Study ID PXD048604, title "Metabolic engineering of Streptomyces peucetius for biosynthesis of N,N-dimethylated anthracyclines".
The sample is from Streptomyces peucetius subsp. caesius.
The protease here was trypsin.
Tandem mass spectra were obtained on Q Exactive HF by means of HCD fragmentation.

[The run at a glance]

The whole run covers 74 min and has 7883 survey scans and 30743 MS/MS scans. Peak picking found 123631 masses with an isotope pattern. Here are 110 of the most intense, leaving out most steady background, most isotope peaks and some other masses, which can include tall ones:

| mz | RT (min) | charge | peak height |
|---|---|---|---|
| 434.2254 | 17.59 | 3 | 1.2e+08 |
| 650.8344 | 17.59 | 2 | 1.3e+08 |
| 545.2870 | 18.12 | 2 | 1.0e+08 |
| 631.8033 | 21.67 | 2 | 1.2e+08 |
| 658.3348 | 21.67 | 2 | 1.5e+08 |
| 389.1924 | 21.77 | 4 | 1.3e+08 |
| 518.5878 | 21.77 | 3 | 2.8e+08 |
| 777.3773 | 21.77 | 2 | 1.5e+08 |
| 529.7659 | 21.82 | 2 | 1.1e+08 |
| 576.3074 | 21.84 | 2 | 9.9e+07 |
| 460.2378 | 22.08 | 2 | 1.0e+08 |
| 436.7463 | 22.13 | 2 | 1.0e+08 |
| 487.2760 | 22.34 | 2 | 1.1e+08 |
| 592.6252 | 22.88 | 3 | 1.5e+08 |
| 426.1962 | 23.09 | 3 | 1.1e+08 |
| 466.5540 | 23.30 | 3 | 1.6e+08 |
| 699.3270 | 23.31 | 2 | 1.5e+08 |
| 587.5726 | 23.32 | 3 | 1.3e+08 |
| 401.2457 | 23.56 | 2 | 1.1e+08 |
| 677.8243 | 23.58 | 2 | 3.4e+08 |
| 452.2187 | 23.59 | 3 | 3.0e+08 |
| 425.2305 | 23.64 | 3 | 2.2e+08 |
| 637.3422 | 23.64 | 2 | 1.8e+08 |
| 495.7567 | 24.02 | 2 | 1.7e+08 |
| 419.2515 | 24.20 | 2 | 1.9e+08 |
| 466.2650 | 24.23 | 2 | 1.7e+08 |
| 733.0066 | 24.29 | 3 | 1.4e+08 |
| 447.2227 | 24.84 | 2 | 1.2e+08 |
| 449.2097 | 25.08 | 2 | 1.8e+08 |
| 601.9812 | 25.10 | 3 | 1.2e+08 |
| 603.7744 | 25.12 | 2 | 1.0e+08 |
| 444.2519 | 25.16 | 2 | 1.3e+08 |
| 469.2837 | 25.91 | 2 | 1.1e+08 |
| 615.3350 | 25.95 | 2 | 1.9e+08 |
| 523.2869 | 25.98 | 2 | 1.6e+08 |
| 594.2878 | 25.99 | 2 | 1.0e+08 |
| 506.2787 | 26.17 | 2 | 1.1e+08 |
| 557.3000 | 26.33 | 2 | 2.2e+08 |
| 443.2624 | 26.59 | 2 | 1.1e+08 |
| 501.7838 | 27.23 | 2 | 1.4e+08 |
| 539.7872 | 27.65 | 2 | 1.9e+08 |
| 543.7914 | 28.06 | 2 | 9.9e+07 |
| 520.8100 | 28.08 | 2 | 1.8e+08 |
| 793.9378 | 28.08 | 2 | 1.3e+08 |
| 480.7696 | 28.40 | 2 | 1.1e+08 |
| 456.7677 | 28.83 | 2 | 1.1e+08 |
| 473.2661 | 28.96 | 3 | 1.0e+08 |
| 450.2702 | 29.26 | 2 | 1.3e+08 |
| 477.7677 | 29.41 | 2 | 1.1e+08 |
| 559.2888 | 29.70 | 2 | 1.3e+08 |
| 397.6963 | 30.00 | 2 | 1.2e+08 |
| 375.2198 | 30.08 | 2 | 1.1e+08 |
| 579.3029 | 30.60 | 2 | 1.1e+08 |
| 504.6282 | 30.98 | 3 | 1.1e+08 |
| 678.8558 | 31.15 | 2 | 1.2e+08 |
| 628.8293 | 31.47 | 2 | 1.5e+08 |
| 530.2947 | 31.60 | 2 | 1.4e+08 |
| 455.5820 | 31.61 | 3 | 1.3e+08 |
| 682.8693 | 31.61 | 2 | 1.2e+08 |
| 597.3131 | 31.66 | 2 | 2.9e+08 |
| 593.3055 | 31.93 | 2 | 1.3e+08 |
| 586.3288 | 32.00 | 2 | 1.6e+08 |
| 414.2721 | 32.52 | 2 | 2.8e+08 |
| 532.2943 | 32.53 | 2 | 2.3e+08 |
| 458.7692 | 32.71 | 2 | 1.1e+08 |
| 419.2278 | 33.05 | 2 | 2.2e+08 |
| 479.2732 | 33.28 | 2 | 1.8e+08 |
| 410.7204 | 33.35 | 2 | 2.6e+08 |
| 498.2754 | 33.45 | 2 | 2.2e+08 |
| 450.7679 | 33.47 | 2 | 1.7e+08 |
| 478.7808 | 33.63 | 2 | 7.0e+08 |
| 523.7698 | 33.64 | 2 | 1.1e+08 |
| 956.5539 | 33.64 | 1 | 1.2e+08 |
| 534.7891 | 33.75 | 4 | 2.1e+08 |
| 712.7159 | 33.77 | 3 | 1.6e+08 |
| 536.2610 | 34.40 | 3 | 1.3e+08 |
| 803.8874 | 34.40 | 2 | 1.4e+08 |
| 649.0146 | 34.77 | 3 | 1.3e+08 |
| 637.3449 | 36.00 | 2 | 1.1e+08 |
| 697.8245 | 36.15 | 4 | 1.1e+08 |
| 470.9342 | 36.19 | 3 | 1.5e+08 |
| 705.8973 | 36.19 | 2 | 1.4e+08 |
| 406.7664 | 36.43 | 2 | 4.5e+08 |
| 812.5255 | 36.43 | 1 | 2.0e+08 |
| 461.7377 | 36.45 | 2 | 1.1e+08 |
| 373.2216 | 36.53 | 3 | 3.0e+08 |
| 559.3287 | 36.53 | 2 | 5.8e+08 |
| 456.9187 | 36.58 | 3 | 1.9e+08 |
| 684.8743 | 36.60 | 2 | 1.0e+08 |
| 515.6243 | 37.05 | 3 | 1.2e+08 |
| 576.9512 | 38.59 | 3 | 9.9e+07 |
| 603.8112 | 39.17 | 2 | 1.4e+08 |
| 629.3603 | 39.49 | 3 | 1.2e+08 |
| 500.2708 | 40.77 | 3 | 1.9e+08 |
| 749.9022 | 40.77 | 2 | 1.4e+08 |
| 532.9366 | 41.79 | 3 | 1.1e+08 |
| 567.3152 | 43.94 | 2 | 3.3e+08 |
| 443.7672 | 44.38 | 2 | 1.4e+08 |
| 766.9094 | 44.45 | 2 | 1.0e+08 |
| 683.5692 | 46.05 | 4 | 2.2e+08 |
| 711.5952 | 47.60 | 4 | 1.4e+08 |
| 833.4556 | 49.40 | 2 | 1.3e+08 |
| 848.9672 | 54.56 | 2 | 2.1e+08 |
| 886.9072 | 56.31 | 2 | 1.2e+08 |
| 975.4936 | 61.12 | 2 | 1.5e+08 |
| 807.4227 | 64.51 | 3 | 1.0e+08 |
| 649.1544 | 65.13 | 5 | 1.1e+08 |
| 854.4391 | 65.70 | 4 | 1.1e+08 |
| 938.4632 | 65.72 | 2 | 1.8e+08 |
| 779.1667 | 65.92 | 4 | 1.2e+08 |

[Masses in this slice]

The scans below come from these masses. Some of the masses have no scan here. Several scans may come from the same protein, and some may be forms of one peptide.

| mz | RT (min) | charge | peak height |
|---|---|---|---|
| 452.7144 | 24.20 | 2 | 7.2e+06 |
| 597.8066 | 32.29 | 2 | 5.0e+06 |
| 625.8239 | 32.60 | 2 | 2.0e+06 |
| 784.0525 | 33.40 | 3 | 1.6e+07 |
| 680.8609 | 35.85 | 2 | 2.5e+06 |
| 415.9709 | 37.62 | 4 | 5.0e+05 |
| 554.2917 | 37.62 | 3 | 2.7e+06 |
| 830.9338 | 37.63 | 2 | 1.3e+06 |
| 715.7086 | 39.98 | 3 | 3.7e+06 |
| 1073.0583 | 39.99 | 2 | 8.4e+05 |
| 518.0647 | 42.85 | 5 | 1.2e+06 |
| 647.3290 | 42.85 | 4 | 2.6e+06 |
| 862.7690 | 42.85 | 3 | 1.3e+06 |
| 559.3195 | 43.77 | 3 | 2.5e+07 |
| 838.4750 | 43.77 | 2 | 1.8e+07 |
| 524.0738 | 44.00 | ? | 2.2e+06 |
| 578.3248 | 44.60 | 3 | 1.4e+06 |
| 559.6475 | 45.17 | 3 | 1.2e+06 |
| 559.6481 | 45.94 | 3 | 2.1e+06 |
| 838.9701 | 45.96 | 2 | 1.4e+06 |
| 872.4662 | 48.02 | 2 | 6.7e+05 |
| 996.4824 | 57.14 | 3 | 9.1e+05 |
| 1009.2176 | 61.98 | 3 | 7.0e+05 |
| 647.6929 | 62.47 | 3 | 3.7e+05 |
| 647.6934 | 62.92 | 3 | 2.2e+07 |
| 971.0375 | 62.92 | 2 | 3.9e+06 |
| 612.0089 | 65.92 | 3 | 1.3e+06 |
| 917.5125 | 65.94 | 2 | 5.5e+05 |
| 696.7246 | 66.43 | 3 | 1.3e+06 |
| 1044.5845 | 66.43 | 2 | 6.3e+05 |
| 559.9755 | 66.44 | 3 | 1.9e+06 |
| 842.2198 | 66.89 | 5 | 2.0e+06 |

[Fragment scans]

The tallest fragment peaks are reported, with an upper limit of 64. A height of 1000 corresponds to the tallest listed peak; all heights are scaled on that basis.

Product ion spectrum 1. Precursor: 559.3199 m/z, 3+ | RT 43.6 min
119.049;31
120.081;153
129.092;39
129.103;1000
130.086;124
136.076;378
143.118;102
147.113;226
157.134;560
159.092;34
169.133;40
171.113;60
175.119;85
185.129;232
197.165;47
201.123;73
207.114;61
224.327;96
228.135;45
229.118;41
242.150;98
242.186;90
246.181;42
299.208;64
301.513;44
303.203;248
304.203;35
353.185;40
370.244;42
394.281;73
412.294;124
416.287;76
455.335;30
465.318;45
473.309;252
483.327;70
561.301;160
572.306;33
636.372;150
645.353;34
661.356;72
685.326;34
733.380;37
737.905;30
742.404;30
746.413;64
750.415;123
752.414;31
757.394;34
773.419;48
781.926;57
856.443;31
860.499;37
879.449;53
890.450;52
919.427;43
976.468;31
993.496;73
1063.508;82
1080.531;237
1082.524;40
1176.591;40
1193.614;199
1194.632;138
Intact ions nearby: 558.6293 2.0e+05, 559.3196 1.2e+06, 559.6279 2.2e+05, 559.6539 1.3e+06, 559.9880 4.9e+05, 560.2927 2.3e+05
What it could be:
  LAGLKLSNENYGIGVK - confident, 99%
Source protein: Glutamate ABC transporter substrate-binding protein (OGH68_27325, A0ABY6ICR7)
Peak annotations:
- 129.103: y1-H2O
- 157.134: a2
- 136.076: imm Y
- 473.309: y5
- 303.203: y3
- 1080.531: y10
- 185.129: b2
- 147.113: y1
- 1193.614: y11
- 636.372: y6
- 412.294: internal-GLKL
- 130.086: y1-NH3
- 750.415: y7
- 143.118: internal-GL-CO
- 242.150: b3
- 242.186: internal-LK
- 1063.508: y10-NH3
- 416.287: y4
- 993.496: y9
- 201.123: internal-LS
- 661.356: y12^2
- 483.327: b5
- 299.208: internal-GLK
- 746.413: y14^2
- 171.113: internal-GL
- 781.926: y15^2
- 879.449: y8
- 773.419: y15-NH3^2
- 465.318: b5-H2O
- 228.135: internal-GIG
- 370.244: internal-AGLK
- 246.181: y2
- 1176.591: y11-NH3
- 976.468: y9-NH3
- 737.905: y14-NH3^2
- 455.335: a5

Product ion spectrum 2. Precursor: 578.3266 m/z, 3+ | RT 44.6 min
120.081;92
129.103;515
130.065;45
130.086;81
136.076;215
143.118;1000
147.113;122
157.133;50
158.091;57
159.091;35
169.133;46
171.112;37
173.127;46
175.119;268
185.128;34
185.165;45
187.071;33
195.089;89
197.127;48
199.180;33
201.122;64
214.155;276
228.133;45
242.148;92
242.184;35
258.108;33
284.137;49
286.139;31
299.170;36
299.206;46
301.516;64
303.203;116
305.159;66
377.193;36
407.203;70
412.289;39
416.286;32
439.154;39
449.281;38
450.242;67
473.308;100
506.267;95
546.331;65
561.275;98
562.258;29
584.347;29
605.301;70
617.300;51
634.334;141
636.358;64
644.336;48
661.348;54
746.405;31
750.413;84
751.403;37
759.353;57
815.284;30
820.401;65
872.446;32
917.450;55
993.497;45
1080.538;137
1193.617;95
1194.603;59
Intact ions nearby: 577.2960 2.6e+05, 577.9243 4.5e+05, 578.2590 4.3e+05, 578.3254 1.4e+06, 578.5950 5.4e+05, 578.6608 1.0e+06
Compared with scan 1, this peptide measures about 57.02 Da heavier. Recurring here: that scan's y4, y5, y7, y9, y10, y11, y12^2 and y14^2. Moved by the same mass: that scan's b2 to 242.148, b3 to 299.170.
What it could be:
  [Carbamidomethyl]-LAGLKLSNENYGIGVK - probable, 85%
Source protein: Glutamate ABC transporter substrate-binding protein (OGH68_27325, A0ABY6ICR7)
Peak annotations:
- 143.118: a1
- 129.103: y1-H2O
- 214.155: a2
- 136.076: imm Y
- 1080.538: y10
- 147.113: y1
- 303.203: y3
- 473.308: y5
- 1193.617: y11
- 242.148: b2
- 750.413: y7
- 130.086: y1-NH3
- 201.122: internal-LS
- 661.348: y12^2
- 299.206: internal-GLK
- 173.127: internal-LS-CO
- 993.497: y9
- 228.133: internal-GIG
- 412.289: internal-GLKL
- 171.112: b1
- 299.170: b3
- 242.184: internal-LK
- 416.286: y4
- 746.405: y14^2

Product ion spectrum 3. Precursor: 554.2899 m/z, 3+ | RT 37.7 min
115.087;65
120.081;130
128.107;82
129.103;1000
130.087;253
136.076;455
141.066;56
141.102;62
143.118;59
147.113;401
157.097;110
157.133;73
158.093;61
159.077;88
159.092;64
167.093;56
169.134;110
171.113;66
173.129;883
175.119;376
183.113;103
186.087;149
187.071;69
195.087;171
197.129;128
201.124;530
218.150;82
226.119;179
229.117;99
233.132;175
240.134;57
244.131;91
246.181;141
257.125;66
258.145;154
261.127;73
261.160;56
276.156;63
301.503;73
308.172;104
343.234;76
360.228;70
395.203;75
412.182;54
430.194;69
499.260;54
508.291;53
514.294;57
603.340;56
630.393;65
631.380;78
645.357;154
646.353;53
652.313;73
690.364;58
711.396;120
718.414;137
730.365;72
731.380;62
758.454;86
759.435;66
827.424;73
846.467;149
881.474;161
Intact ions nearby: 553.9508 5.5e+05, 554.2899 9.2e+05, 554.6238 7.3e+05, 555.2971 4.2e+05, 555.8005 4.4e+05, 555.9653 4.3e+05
What it could be:
  GDKEMVDKINAALEK - probable, 90%
Source protein: Glutamate ABC transporter substrate-binding protein (OGH68_27325, A0ABY6ICR7)
Peak annotations:
- 129.103: y1-H2O
- 147.113: y1
- 130.087: y1-NH3
- 258.145: y2-H2O
- 645.357: y6
- 430.194: b4
- 276.156: y2
- 412.182: b4-H2O

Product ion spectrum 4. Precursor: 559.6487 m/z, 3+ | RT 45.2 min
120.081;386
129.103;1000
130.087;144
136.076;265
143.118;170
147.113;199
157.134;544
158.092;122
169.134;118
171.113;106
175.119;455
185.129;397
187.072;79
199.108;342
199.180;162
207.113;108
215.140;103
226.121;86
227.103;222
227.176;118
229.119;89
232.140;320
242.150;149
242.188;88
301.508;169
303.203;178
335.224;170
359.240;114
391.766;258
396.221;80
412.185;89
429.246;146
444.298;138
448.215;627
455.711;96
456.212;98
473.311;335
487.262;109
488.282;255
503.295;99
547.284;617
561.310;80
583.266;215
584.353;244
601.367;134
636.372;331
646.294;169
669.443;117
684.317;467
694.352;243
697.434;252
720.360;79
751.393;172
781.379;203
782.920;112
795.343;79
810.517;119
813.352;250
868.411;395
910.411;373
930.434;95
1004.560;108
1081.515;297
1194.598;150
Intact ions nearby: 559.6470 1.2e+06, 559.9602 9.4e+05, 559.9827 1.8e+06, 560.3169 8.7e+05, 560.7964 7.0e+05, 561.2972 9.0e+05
Relative to scan 1, the neutral mass is about 0.99 Da heavier. Recurring here: that scan's b2, b3, y1, y3, y5 and y6. Moved by the same mass: that scan's y7 to 751.393, y10 to 1081.515, y11 to 1194.598.
What it could be:
  LAGLKLSNEN[Deamidated]YGIGVK - probable, 90%
  LAGLKLSN[Deamidated]ENYGIGVK - unlikely, 5%
Source protein: Glutamate ABC transporter substrate-binding protein (OGH68_27325, A0ABY6ICR7)
Peak annotations, assuming the first:
- 129.103: y1-H2O
- 157.134: a2
- 185.129: b2
- 473.311: y5
- 636.372: y6
- 1081.515: y10
- 136.076: imm Y
- 147.113: y1
- 303.203: y3
- 751.393: y7
- 1194.598: y11
- 242.150: b3
- 130.087: y1-NH3

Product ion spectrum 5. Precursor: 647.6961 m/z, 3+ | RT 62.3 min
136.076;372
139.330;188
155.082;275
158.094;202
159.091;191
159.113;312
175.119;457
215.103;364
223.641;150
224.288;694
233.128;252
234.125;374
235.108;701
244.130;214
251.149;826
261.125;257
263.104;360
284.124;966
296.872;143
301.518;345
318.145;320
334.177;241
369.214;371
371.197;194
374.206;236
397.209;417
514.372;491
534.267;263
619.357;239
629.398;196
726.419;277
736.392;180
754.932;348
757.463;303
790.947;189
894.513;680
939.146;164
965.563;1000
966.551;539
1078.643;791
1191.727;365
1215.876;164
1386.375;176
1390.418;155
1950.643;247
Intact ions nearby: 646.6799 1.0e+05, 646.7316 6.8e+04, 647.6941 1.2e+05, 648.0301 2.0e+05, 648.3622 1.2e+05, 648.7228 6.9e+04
What it could be:
  VDFAGPYLLAHQDLLIR - confident, 99%
Source protein: Glutamate ABC transporter substrate-binding protein (OGH68_27325, A0ABY6ICR7)
Peak annotations:
- 965.563: y8
- 1078.643: y9
- 894.513: y7
- 514.372: y4
- 175.119: y1
- 136.076: imm Y
- 1191.727: y10
- 215.103: b2
- 754.932: y13^2
- 318.145: internal-GPY
- 757.463: y6
- 726.419: y12^2
- 334.177: a3
- 374.206: internal-PYL
- 158.094: y1-NH3
- 629.398: y5

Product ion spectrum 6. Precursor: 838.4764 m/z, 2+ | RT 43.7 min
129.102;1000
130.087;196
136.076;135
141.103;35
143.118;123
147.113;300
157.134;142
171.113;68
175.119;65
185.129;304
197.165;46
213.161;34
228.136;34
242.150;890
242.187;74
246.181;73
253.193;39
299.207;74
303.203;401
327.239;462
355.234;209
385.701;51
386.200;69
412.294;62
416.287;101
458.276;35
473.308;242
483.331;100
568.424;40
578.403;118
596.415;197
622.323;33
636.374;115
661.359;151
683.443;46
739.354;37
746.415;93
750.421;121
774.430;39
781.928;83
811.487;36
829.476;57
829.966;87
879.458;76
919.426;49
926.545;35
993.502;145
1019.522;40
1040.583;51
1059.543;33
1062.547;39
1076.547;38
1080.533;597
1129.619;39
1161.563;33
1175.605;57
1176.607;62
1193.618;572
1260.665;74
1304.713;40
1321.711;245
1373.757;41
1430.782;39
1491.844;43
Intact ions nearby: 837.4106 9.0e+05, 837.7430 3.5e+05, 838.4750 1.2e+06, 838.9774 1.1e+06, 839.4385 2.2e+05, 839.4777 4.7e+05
The same neutral mass as scan 1, in a different charge state and at about the same time. Shared peaks include scan 1's y7, y8, y9, y10, y11, y12^2, y14^2 and y15^2.
What it could be:
  LAGLKLSNENYGIGVK - confident, 99%
Source protein: Glutamate ABC transporter substrate-binding protein (OGH68_27325, A0ABY6ICR7)
Peak annotations:
- 129.102: y1-H2O
- 242.150: b3
- 1080.533: y10
- 1193.618: y11
- 327.239: a4
- 303.203: y3
- 185.129: b2
- 147.113: y1
- 1321.711: y12
- 473.308: y5
- 355.234: b4
- 596.415: b6
- 130.087: y1-NH3
- 661.359: y12^2
- 993.502: y9
- 157.134: a2
- 136.076: imm Y
- 143.118: internal-GL-CO
- 750.421: y7
- 578.403: b6-H2O
- 636.374: y6
- 416.287: y4
- 483.331: b5
- 746.415: y14^2
- 829.966: precursor-NH3^2
- 781.928: y15^2
- 879.458: y8
- 1260.665: b12
- 242.187: internal-LK
- 299.207: internal-GLK
- 246.181: y2
- 171.113: internal-GL
- 1176.607: y11-NH3
- 412.294: internal-GLKL
- 1175.605: y11-H2O
- 829.476: precursor-H2O^2
- 1040.583: b10
- 683.443: b7
- 1373.757: b13
- 1430.782: b14
- 926.545: b9
- 228.136: internal-GIG
- 622.323: b12-NH3^2

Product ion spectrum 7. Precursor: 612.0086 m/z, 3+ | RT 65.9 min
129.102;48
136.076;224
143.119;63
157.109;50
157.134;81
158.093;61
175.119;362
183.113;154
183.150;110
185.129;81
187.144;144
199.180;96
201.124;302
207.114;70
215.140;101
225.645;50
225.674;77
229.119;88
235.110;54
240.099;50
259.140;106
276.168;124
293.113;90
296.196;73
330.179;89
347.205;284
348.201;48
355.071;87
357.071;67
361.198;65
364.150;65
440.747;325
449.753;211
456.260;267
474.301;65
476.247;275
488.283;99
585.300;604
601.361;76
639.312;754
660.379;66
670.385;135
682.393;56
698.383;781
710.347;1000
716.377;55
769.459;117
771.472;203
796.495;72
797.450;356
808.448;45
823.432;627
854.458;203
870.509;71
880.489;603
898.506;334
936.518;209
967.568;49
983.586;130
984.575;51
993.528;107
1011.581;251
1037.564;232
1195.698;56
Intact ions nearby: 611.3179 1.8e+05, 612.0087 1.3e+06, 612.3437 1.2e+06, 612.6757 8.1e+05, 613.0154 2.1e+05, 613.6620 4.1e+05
What it could be:
  RLADELVTLLAYEATR - confident, 99%
Source protein: Uracil phosphoribosyltransferase (upp, A0ABY6IB11)
Peak annotations:
- 710.347: y6
- 698.383: b6
- 639.312: y5
- 823.432: y7
- 585.300: b5
- 880.489: b8-H2O
- 175.119: y1
- 797.450: b7
- 898.506: b8
- 440.747: b8-H2O^2
- 201.124: internal-VT
- 347.205: y3
- 476.247: y4
- 456.260: b4
- 1011.581: b9
- 1037.564: y9
- 136.076: imm Y
- 449.753: b8^2
- 936.518: y8
- 183.113: internal-VT-H2O
- 187.144: internal-TL-CO
- 670.385: a6
- 983.586: a9
- 276.168: y2
- 769.459: a7
- 259.140: y2-NH3
- 215.140: internal-TL
- 293.113: internal-YE
- 330.179: y3-NH3
- 185.129: internal-LA
- 157.134: internal-LA-CO
- 870.509: a8
- 207.114: internal-AY-CO
- 364.150: internal-AYE
- 158.093: y1-NH3
- 1195.698: b11
- 235.110: internal-AY
- 157.109: y1-H2O

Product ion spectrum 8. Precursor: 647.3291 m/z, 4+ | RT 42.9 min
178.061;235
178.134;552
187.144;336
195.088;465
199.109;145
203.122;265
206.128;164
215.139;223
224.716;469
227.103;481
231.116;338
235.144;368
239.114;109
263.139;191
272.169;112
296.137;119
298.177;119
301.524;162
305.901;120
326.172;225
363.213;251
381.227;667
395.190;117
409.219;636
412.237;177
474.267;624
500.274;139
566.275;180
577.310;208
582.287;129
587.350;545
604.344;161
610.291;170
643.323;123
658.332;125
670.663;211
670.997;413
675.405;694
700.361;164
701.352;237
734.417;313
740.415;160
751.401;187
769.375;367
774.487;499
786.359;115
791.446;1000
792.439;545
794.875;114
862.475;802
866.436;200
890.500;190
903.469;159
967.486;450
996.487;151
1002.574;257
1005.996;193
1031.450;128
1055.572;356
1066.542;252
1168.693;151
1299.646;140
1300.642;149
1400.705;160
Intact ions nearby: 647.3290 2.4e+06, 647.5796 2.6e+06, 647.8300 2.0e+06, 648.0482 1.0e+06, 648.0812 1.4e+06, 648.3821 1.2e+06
What it could be:
  LTGHPAPEVFHTNEGHAGFLGLER - confident, 99%
Peak annotations:
- 791.446: y7
- 862.475: y8
- 381.227: a4
- 409.219: b4
- 474.267: y4
- 587.350: y5
- 670.997: y18^3 iso1
- 769.375: y14^2
- 187.144: a2
- 734.417: y6
- 701.352: b13^2
- 326.172: internal-PEV
- 215.139: b2
- 670.663: y18^3
- 577.310: b6
- 1400.705: y13
- 996.487: y18-H2O^2
- 1300.642: y12 iso1
- 1299.646: y12
- 500.274: y9^2
- 296.137: internal-TGH
- 395.190: internal-PAPE

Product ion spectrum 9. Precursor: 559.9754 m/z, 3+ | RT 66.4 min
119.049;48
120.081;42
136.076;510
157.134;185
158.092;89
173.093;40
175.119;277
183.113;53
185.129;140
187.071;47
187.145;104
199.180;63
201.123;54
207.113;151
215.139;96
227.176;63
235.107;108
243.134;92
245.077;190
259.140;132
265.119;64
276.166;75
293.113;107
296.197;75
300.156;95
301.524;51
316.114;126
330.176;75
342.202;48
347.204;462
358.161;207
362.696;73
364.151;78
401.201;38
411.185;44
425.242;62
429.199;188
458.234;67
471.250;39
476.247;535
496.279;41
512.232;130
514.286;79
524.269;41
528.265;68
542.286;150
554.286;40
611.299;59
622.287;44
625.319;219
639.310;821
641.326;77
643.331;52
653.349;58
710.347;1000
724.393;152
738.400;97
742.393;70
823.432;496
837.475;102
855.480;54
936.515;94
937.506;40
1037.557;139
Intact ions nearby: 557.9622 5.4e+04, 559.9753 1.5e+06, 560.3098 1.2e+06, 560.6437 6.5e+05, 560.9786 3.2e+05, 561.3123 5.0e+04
Against scan 7, this peptide measures about 156.10 Da lighter. Shared peaks include scan 7's y2, y3, y4, y5, y6, y7, y8 and y9. Moved by the same mass: scan 7's b4 to 300.156 (b3 here), b5 to 429.199 (b4 here), b6 to 542.286 (b5 here), b8 to 742.393 (b7 here), b9 to 855.480 (b8 here).
What it could be:
  LADELVTLLAYEATR - confident, 99%
Source protein: Uracil phosphoribosyltransferase (upp, A0ABY6IB11)
Peak annotations:
- 710.347: y6
- 639.310: y5
- 476.247: y4
- 136.076: imm Y
- 823.432: y7
- 347.204: y3
- 175.119: y1
- 358.161: internal-DEL
- 245.077: internal-DE
- 429.199: b4
- 157.134: a2
- 724.393: b7-H2O
- 207.113: internal-AY-CO
- 542.286: b5
- 185.129: b2
- 1037.557: y9
- 259.140: y2-NH3
- 316.114: internal-ADE
- 235.107: internal-AY
- 293.113: internal-YE
- 187.145: internal-TL-CO
- 837.475: b8-H2O
- 215.139: internal-TL
- 300.156: b3
- 936.515: y8
- 243.134: internal-EL
- 158.092: y1-NH3
- 514.286: a5
- 364.151: internal-AYE
- 276.166: y2
- 330.176: y3-NH3
- 742.393: b7
- 458.234: y4-H2O
- 265.119: internal-YE-CO
- 227.176: internal-LL
- 199.180: internal-LL-CO
- 855.480: b8
- 201.123: internal-VT
- 183.113: internal-VT-H2O
- 342.202: internal-ELV
- 187.071: internal-AD
- 411.185: b4-H2O
- 622.287: y5-NH3
- 524.269: b5-H2O
- 173.093: internal-AT
- 401.201: a4

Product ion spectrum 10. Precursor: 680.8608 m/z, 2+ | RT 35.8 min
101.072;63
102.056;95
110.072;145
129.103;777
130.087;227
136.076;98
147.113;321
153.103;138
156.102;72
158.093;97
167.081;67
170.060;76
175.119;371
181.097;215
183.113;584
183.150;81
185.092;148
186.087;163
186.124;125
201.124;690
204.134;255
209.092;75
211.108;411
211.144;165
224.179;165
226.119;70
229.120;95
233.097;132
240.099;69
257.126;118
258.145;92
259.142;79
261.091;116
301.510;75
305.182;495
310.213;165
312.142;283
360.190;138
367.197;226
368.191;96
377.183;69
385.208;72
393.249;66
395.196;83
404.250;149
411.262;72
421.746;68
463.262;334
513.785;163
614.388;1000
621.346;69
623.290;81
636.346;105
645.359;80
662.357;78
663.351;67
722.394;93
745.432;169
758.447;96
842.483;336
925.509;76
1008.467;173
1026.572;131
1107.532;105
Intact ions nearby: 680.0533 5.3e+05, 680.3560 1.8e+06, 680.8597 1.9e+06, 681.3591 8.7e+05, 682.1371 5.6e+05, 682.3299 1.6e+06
What it could be:
  EMVDKINAALEK - probable, 90%
Source protein: Glutamate ABC transporter substrate-binding protein (OGH68_27325, A0ABY6ICR7)
Peak annotations:
- 129.103: y1-H2O
- 147.113: y1
- 130.087: y1-NH3
- 233.097: a2
- 261.091: b2
- 758.447: y7
- 102.056: a1
- 258.145: y2-H2O
- 645.359: y6

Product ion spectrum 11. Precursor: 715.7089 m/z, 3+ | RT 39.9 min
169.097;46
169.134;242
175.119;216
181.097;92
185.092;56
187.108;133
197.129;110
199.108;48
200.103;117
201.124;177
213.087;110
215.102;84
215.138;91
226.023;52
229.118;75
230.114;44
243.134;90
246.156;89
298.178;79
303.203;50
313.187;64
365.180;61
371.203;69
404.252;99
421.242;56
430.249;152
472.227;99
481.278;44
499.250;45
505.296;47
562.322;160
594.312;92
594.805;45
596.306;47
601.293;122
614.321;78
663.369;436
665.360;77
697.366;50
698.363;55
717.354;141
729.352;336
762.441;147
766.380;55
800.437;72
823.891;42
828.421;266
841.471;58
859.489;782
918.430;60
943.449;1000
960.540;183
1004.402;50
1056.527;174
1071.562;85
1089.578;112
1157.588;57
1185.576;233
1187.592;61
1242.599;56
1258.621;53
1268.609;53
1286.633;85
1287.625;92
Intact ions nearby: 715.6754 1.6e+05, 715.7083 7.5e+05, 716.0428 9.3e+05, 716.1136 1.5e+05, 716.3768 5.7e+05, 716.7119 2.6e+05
What it could be:
  DVRTEQVDIETPVTGTTGVK - confident, 99%
Source protein: Uracil phosphoribosyltransferase (upp, A0ABY6IB11)
Peak annotations:
- 943.449: b8
- 859.489: y9
- 663.369: y7
- 729.352: b6
- 828.421: b7
- 169.134: internal-PV-CO
- 1185.576: b10
- 960.540: y10
- 201.124: internal-VT
- 1056.527: b9
- 562.322: y6
- 430.249: y9^2
- 762.441: y8
- 187.108: a2
- 601.293: b5
- 1089.578: y11
- 197.129: internal-PV
- 472.227: b8^2
- 404.252: y4
- 181.097: internal-TP-H2O
- 1287.625: b11 iso1
- 215.138: internal-IE-CO
- 243.134: internal-IE
- 1071.562: y11-H2O
- 1286.633: b11
- 215.102: b2
- 298.178: internal-TPV
- 229.118: internal-DI
- 371.203: b3
- 365.180: b6^2
- 841.471: y9-H2O
- 1157.588: a10
- 421.242: y9-H2O^2
- 1268.609: b11-H2O
- 1258.621: a11
- 303.203: y3
- 199.108: internal-TP
- 505.296: y5

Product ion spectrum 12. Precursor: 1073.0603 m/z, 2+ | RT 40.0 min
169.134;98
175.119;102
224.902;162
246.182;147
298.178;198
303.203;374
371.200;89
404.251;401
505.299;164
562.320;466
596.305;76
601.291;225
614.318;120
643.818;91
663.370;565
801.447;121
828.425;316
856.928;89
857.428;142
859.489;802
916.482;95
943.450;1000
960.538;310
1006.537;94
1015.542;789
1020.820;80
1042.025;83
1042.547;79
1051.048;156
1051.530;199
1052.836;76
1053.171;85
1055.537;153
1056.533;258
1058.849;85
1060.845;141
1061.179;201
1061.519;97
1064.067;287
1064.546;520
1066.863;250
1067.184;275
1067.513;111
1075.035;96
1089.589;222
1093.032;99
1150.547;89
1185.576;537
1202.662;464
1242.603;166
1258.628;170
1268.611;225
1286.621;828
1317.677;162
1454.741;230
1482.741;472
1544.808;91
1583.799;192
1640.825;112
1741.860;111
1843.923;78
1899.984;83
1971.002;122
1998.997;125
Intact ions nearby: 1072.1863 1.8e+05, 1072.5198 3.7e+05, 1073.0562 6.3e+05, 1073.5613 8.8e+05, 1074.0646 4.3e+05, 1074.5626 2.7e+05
The same neutral mass as scan 11, in a different charge state and at about the same time. Shared peaks include that scan's y3, y4, y5, y6, y7, y9, y10 and y11.
What it could be:
  DVRTEQVDIETPVTGTTGVK - confident, 99%
Source protein: Uracil phosphoribosyltransferase (upp, A0ABY6IB11)
Peak annotations:
- 943.450: b8
- 1286.621: b11
- 859.489: y9
- 1015.542: y19^2
- 663.370: y7
- 1185.576: b10
- 1064.546: precursor-NH3^2
- 1482.741: b13
- 562.320: y6
- 1202.662: y12
- 404.251: y4
- 303.203: y3
- 828.425: b7
- 960.538: y10
- 1056.533: b9
- 1454.741: a13
- 601.291: b5
- 1268.611: b11-H2O
- 1089.589: y11
- 298.178: internal-TPV
- 1583.799: b14
- 1258.628: a11
- 505.299: y5
- 1317.677: y13
- 246.182: y2
- 1998.997: b19
- 1971.002: a19
- 1640.825: b15
- 1741.860: b16
- 1006.537: y19-H2O^2
- 1544.808: y15
- 643.818: b11^2
- 371.200: b3

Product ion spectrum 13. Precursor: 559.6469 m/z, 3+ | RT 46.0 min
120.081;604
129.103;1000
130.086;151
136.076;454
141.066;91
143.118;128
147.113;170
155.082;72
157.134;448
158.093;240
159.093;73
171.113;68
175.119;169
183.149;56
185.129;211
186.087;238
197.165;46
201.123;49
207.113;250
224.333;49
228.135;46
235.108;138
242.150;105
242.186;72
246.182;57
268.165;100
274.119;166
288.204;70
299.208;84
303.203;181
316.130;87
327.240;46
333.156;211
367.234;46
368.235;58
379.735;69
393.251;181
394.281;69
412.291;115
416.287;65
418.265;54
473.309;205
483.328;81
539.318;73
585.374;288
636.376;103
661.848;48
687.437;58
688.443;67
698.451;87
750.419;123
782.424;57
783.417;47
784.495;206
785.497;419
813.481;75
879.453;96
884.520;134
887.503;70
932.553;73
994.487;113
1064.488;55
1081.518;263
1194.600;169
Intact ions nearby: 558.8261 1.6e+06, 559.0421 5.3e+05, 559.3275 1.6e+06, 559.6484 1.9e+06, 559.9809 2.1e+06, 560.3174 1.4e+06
Same precursor as scan 4. A modification may sit on another residue here, which would move the fragments between the two sites. Shared peaks include scan 4's b2, b3, y1, y3, y5, y6, y10 and y11.
What it could be:
  LAGLKLSN[Deamidated]ENYGIGVK - confident, 98%
Source protein: Glutamate ABC transporter substrate-binding protein (OGH68_27325, A0ABY6ICR7)
Peak annotations:
- 129.103: y1-H2O
- 136.076: imm Y
- 157.134: a2
- 1081.518: y10
- 185.129: b2
- 473.309: y5
- 303.203: y3
- 147.113: y1
- 1194.600: y11
- 130.086: y1-NH3
- 750.419: y7
- 412.291: internal-GLKL
- 994.487: y9
- 242.150: b3
- 636.376: y6
- 879.453: y8
- 299.208: internal-GLK
- 483.328: b5
- 416.287: y4
- 246.182: y2
- 782.424: y15^2
- 1064.488: y10-NH3
- 661.848: y12^2
- 228.135: internal-GIG

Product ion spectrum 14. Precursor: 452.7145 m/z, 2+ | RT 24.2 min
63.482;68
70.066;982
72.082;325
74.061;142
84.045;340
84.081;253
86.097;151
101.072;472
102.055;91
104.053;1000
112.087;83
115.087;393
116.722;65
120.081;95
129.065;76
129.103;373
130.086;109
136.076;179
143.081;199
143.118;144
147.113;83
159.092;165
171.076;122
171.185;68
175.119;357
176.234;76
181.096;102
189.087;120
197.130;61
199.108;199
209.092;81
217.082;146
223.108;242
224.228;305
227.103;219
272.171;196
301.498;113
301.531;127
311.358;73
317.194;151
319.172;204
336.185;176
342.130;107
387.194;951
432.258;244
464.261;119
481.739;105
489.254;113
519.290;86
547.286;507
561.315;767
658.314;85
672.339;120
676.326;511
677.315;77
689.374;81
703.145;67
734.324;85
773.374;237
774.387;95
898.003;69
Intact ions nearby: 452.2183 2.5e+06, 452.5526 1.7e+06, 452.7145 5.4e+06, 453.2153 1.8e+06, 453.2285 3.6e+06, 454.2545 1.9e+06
What it could be:
  MPEDLSGR - confident, 99%
Source protein: Uracil phosphoribosyltransferase (upp, A0ABY6IB11)
Peak annotations:
- 104.053: imm M
- 70.066: imm P
- 387.194: y7^2
- 676.326: y6
- 547.286: y5
- 175.119: y1
- 84.045: imm E-H2O
- 432.258: y4
- 773.374: y7
- 319.172: y3
- 86.097: imm L/I
- 342.130: internal-PED
- 102.055: imm E
- 658.314: y6-H2O
- 112.087: imm R-NH3

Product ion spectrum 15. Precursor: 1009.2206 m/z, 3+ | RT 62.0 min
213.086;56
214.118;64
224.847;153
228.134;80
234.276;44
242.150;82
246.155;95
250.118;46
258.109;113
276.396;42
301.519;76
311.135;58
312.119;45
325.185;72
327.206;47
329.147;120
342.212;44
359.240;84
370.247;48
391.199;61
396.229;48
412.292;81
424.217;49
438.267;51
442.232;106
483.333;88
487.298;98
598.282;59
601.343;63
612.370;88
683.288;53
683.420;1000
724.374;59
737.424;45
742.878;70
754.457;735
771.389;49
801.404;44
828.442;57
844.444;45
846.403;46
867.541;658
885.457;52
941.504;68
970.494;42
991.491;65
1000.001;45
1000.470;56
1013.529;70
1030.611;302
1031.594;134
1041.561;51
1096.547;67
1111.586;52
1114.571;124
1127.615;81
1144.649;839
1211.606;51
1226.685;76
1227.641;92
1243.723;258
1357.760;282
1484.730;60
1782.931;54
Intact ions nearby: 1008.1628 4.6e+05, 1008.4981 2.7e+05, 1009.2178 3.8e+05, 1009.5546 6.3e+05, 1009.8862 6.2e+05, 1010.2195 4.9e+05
What it could be:
  IGKLAETDNATIQEALNVNYLAPVQIAR - confident, 99%
Peak annotations:
- 683.420: y6
- 1144.649: y10
- 754.457: y7
- 867.541: y8
- 1030.611: y9
- 1357.760: y12
- 1243.723: y11
- 1114.571: b11
- 329.147: internal-QEA
- 258.109: internal-QE
- 442.232: internal-IQEA
- 487.298: y4
- 246.155: y2
- 1227.641: b12
- 483.333: b5
- 612.370: b6
- 359.240: y3
- 242.150: internal-IQ
- 1127.615: y10-NH3
- 412.292: b4
- 228.134: internal-LN
- 1226.685: y11-NH3
- 325.185: internal-PVQ
- 742.878: b14^2
- 1013.529: b10
- 941.504: b18^2
- 1096.547: b11-H2O
- 214.118: internal-NV
- 391.199: internal-NYL
- 311.135: internal-QEA-H2O
- 828.442: b8
- 1782.931: b17
- 370.247: internal-GKLA
- 327.206: internal-LNV
- 737.424: y7-NH3
- 342.212: y6^2

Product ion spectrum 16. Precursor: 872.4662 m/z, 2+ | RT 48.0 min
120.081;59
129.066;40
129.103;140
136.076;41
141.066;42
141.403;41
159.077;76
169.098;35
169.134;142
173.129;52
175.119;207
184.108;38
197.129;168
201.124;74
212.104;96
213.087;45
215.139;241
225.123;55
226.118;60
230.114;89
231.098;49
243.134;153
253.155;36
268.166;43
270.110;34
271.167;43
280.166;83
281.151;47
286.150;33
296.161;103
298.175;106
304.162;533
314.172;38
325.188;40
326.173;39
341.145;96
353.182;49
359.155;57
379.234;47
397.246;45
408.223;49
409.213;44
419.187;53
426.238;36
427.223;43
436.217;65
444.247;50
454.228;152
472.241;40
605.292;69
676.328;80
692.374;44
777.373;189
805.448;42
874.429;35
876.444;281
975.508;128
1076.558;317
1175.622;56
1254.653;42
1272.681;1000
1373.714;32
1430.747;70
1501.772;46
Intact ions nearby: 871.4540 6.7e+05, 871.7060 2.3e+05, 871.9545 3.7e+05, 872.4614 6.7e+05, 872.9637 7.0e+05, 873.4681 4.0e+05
What it could be:
  ELAGTPVTVVTASVDER - confident, 99%
Source protein: Uracil phosphoribosyltransferase (upp, A0ABY6IB11)
Peak annotations:
- 1272.681: y12
- 304.162: y2
- 1076.558: y10
- 876.444: y8
- 215.139: a2
- 175.119: y1
- 777.373: y7
- 197.129: internal-PV
- 243.134: b2
- 454.228: b5-H2O
- 169.134: internal-PV-CO
- 975.508: y9
- 298.175: internal-TPV
- 296.161: b3-H2O
- 212.104: internal-AGT-H2O
- 230.114: internal-AGT
- 280.166: internal-TPV-H2O
- 676.328: y6
- 159.077: internal-GT
- 201.124: internal-VT
- 1430.747: y14
- 605.292: y5
- 1175.622: y11
- 225.123: b2-H2O
- 419.187: y3
- 173.129: internal-VT-CO
- 444.247: a5
- 353.182: b4-H2O
- 1501.772: y15
- 397.246: internal-PVTV
- 141.066: internal-GT-H2O
- 1254.653: y12-H2O
- 472.241: b5
- 129.066: internal-AG
- 314.172: b3
- 286.150: y2-H2O
- 1373.714: y13

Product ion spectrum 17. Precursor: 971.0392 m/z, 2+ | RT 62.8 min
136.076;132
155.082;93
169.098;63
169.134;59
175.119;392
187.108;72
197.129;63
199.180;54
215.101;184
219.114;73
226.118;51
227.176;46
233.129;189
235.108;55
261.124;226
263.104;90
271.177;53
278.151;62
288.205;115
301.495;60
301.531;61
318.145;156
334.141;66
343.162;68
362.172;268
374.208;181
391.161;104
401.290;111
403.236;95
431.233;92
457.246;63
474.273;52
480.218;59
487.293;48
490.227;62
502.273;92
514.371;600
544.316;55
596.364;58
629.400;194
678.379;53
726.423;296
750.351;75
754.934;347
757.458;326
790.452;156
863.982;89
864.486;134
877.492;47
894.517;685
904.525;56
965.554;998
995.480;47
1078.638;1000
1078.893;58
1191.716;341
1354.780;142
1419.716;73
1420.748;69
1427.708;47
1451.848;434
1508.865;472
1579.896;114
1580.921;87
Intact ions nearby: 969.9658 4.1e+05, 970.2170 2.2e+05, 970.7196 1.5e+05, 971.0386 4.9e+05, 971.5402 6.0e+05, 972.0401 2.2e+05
The same neutral mass as scan 5, at another charge and at about the same time. The peaks in common include that scan's y5, y6, y7, y8, y9, y10, y12^2 and y13^2.
What it could be:
  VDFAGPYLLAHQDLLIR - confident, 99%
Source protein: Glutamate ABC transporter substrate-binding protein (OGH68_27325, A0ABY6ICR7)
Peak annotations:
- 1078.638: y9
- 965.554: y8
- 894.517: y7
- 514.371: y4
- 1508.865: y13
- 1451.848: y12
- 175.119: y1
- 754.934: y13^2
- 1191.716: y10
- 757.458: y6
- 726.423: y12^2
- 362.172: b3
- 261.124: internal-PY
- 629.400: y5
- 233.129: internal-PY-CO
- 215.101: b2
- 374.208: internal-PYL
- 790.452: y14^2
- 318.145: internal-GPY
- 1354.780: y11
- 864.486: y15^2 iso1
- 136.076: imm Y
- 288.205: y2
- 1579.896: y14
- 401.290: y3
- 391.161: internal-DFAG
- 155.082: internal-GP
- 431.233: internal-GPYL
- 263.104: internal-DF
- 863.982: y15^2
- 750.351: b7
- 219.114: internal-FA
- 187.108: a2
- 334.141: internal-DFA
- 490.227: b5
- 596.364: y10^2
- 235.108: internal-DF-CO
- 199.180: internal-LL-CO
- 271.177: y2-NH3
- 474.273: y8-H2O^2
- 226.118: internal-AGP
- 487.293: internal-PYLL
- 1427.708: b13
- 877.492: y7-NH3
- 227.176: internal-LL

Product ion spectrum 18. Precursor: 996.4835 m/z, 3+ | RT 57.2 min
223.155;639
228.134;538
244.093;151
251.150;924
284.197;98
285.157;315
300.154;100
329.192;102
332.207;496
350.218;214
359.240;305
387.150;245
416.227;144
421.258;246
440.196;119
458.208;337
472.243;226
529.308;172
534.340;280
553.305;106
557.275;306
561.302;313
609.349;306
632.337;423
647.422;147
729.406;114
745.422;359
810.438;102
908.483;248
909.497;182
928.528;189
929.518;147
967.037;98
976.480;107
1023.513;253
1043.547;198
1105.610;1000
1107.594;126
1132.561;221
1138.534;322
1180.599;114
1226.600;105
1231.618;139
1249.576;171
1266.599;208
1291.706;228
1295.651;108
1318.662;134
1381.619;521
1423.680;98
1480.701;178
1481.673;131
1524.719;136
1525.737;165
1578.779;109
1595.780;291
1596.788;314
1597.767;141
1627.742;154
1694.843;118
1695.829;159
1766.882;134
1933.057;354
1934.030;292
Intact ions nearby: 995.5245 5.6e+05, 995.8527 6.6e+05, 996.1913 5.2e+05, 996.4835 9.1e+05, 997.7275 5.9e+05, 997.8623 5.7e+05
What it could be:
  NIGVAEAKGEYVQ[Deamidated]FVDQDDYLASDALR - likely, 70%
  NIGVAEAKGEYVQFVDQDDYLASDALR selected as M+1 - unlikely, 20%
Peak annotations, assuming the first:
- 228.134: b2
- 1381.619: y12
- 632.337: y6
- 745.422: y7
- 1138.534: y10
- 285.157: b3
- 561.302: y5
- 359.240: y3
- 1023.513: y9
- 908.483: y8
- 1132.561: b11
- 1266.599: y11
- 1480.701: y13
- 1249.576: y11-NH3
- 1627.742: y14
- 1231.618: b12
- 300.154: internal-VAE

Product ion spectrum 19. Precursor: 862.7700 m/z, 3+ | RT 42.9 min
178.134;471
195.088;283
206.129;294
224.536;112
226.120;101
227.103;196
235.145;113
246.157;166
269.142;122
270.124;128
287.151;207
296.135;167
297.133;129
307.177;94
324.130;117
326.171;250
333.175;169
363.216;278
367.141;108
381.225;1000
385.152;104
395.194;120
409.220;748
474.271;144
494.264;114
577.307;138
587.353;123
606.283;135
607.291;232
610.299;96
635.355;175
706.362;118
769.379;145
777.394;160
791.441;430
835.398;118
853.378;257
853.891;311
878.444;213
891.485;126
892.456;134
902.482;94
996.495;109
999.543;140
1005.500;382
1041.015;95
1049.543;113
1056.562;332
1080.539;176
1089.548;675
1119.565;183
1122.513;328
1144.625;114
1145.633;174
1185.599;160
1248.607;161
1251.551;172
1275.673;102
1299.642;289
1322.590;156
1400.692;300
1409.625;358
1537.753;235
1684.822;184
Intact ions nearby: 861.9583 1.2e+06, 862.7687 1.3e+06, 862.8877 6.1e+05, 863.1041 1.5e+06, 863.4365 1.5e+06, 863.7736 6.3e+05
Same neutral mass as scan 8, at another charge and at about the same time. Recurring here: that scan's b4, b6, y4, y5, y7, y12, y13 and y14^2.
What it could be:
  LTGHPAPEVFHTNEGHAGFLGLER - confident, 99%
Peak annotations:
- 381.225: a4
- 409.220: b4
- 1089.548: y20^2
- 791.441: y7
- 1005.500: y18^2
- 1056.562: y10
- 1400.692: y13
- 1299.642: y12
- 326.171: internal-PEV
- 1537.753: y14
- 1684.822: y15
- 1080.539: y20-H2O^2
- 296.135: internal-TGH
- 1185.599: y11
- 769.379: y14^2
- 474.271: y4
- 999.543: y9
- 577.307: b6
- 892.456: y16^2
- 587.353: y5
- 395.194: internal-PAPE
- 324.130: internal-EGH
- 494.264: internal-PAPEV
- 1049.543: b10
- 996.495: y18-H2O^2
- 610.299: internal-PEVFH
- 1041.015: y19^2
- 902.482: b9

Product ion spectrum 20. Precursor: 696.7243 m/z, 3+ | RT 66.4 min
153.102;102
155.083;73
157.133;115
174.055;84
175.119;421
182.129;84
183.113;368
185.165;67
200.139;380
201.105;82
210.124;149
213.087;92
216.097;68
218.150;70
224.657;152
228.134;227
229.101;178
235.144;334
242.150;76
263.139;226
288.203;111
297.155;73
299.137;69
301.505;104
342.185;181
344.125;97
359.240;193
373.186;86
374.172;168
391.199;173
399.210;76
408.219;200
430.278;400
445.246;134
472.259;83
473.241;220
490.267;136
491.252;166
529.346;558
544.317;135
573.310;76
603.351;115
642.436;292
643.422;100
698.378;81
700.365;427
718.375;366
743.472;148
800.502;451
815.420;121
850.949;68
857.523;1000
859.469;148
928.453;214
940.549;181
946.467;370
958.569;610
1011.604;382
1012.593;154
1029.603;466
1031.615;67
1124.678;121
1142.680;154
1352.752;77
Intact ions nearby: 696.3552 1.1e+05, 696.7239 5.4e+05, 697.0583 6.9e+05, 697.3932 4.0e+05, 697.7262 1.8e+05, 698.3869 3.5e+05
What it could be:
  QVYVLDPMLATGGTLVAAIR - confident, 99%
Source protein: Uracil phosphoribosyltransferase (upp, A0ABY6IB11)
Peak annotations:
- 857.523: y9
- 958.569: y10
- 529.346: y5
- 1029.603: y11
- 800.502: y8
- 700.365: b6-H2O
- 175.119: y1
- 430.278: y4
- 1011.604: y11-H2O
- 200.139: a2
- 946.467: b8
- 718.375: b6
- 235.144: internal-VY-CO
- 642.436: y6
- 228.134: b2
- 263.139: internal-VY
- 473.241: b4-NH3
- 928.453: b8-H2O
- 359.240: y3
- 940.549: y10-H2O
- 342.185: internal-PML
- 229.101: internal-PM
- 391.199: b3
- 374.172: b3-NH3
- 491.252: internal-YVLD
- 1012.593: y11-NH3
- 1142.680: y12
- 210.124: b2-H2O
- 743.472: y7
- 490.267: b4
- 1124.678: y12-H2O
- 815.420: b7
- 603.351: b5
- 288.203: y2
- 344.125: internal-DPM
- 213.087: internal-DP
- 373.186: b3-H2O
- 472.259: b4-H2O
- 201.105: internal-PM-CO
- 1352.752: y14-H2O
- 242.150: internal-VAA
- 216.097: internal-TGG

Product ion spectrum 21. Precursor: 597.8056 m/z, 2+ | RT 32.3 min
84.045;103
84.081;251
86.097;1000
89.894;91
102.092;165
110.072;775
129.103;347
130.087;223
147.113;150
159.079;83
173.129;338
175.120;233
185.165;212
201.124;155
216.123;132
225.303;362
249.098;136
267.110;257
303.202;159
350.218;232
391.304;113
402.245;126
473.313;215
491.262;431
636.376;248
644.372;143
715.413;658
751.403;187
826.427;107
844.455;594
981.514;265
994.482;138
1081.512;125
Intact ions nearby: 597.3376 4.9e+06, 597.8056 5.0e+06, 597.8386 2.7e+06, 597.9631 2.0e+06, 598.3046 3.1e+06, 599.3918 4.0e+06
Relative to scan 13, this peptide measures about 482.32 Da lighter. The peaks in common include scan 13's y1, y3, y5, y6, y9 and y10.
What it could be:
  LSNEN[Deamidated]YGIGVK - probable, 95%
Source protein: Glutamate ABC transporter substrate-binding protein (OGH68_27325, A0ABY6ICR7)
Peak annotations:
- 86.097: imm L/I
- 129.103: y1-H2O
- 173.129: a2
- 84.081: imm K-NH3
- 636.376: y6
- 130.087: y1-NH3
- 473.313: y5
- 751.403: y7
- 303.202: y3
- 201.124: b2
- 147.113: y1
- 994.482: y9
- 1081.512: y10
- 84.045: imm E-H2O

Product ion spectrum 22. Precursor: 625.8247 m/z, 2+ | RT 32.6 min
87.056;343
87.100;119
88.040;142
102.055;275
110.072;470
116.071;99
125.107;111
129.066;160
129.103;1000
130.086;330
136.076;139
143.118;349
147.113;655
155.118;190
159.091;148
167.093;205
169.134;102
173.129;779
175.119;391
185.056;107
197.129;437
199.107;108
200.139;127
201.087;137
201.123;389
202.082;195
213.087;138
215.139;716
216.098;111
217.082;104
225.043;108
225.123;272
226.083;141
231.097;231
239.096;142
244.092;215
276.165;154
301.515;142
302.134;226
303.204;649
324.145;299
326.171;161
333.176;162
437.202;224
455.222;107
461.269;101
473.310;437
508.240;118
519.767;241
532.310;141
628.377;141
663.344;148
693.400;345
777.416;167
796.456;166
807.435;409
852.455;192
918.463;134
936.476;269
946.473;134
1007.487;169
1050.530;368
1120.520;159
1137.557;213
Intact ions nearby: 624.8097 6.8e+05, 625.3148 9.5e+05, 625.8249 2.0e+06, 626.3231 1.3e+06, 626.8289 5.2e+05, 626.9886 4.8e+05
What it could be: none found

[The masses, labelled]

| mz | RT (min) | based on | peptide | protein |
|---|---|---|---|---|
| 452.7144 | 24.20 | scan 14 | MPEDLSGR | upp |
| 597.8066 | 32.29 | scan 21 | LSNEN[Deamidated]YGIGVK | Glutamate ABC transporter substrate-binding protein (A0ABY6ICR7) |
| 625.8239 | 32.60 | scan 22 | unknown | - |
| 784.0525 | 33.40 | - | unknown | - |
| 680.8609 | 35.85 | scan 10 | EMVDKINAALEK | Glutamate ABC transporter substrate-binding protein (A0ABY6ICR7) |
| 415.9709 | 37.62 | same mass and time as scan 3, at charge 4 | GDKEMVDKINAALEK | Glutamate ABC transporter substrate-binding protein (A0ABY6ICR7) |
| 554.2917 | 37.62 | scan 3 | GDKEMVDKINAALEK | Glutamate ABC transporter substrate-binding protein (A0ABY6ICR7) |
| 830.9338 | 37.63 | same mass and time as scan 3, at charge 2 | GDKEMVDKINAALEK | Glutamate ABC transporter substrate-binding protein (A0ABY6ICR7) |
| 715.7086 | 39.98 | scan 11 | DVRTEQVDIETPVTGTTGVK | upp |
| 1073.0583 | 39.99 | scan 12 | DVRTEQVDIETPVTGTTGVK | upp |
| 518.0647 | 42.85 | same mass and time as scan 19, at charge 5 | LTGHPAPEVFHTNEGHAGFLGLER | - |
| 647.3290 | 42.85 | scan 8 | LTGHPAPEVFHTNEGHAGFLGLER | - |
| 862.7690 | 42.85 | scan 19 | LTGHPAPEVFHTNEGHAGFLGLER | - |
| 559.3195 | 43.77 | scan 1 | LAGLKLSNENYGIGVK | Glutamate ABC transporter substrate-binding protein (A0ABY6ICR7) |
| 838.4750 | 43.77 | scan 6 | LAGLKLSNENYGIGVK | Glutamate ABC transporter substrate-binding protein (A0ABY6ICR7) |
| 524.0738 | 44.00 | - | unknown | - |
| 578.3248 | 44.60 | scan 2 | [Carbamidomethyl]-LAGLKLSNENYGIGVK | Glutamate ABC transporter substrate-binding protein (A0ABY6ICR7) |
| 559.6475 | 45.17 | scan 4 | LAGLKLSNEN[Deamidated]YGIGVK (site uncertain) | Glutamate ABC transporter substrate-binding protein (A0ABY6ICR7) |
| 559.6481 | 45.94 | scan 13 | LAGLKLSN[Deamidated]ENYGIGVK | Glutamate ABC transporter substrate-binding protein (A0ABY6ICR7) |
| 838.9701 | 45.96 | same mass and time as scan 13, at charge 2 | LAGLKLSN[Deamidated]ENYGIGVK | Glutamate ABC transporter substrate-binding protein (A0ABY6ICR7) |
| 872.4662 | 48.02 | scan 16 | ELAGTPVTVVTASVDER | upp |
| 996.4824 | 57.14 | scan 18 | NIGVAEAKGEYVQ[Deamidated]FVDQDDYLASDALR (uncertain) | - |
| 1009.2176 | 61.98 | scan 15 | IGKLAETDNATIQEALNVNYLAPVQIAR | - |
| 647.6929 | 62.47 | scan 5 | VDFAGPYLLAHQDLLIR | Glutamate ABC transporter substrate-binding protein (A0ABY6ICR7) |
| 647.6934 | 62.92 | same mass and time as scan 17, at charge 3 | VDFAGPYLLAHQDLLIR | Glutamate ABC transporter substrate-binding protein (A0ABY6ICR7) |
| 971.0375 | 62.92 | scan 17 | VDFAGPYLLAHQDLLIR | Glutamate ABC transporter substrate-binding protein (A0ABY6ICR7) |
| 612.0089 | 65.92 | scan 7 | RLADELVTLLAYEATR | upp |
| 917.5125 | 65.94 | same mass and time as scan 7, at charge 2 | RLADELVTLLAYEATR | upp |
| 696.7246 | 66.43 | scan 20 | QVYVLDPMLATGGTLVAAIR | upp |
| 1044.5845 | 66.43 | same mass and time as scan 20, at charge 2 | QVYVLDPMLATGGTLVAAIR | upp |
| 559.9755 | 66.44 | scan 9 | LADELVTLLAYEATR | upp |
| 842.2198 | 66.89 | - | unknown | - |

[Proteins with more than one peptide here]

- Scans 1, 2, 3, 4, 5, 6, 10, 13, 17 and 21: 5 peptides of Glutamate ABC transporter substrate-binding protein (OGH68_27325, A0ABY6ICR7). These scans cover residues 119-135, 216-231 and 233-247 of its 280 residues.
- Scans 7, 9, 11, 12, 14, 16 and 20: 6 peptides of Uracil phosphoribosyltransferase (upp, A0ABY6IB11). These scans cover residues 30-65, 117-144 and 172-188 of its 211 residues.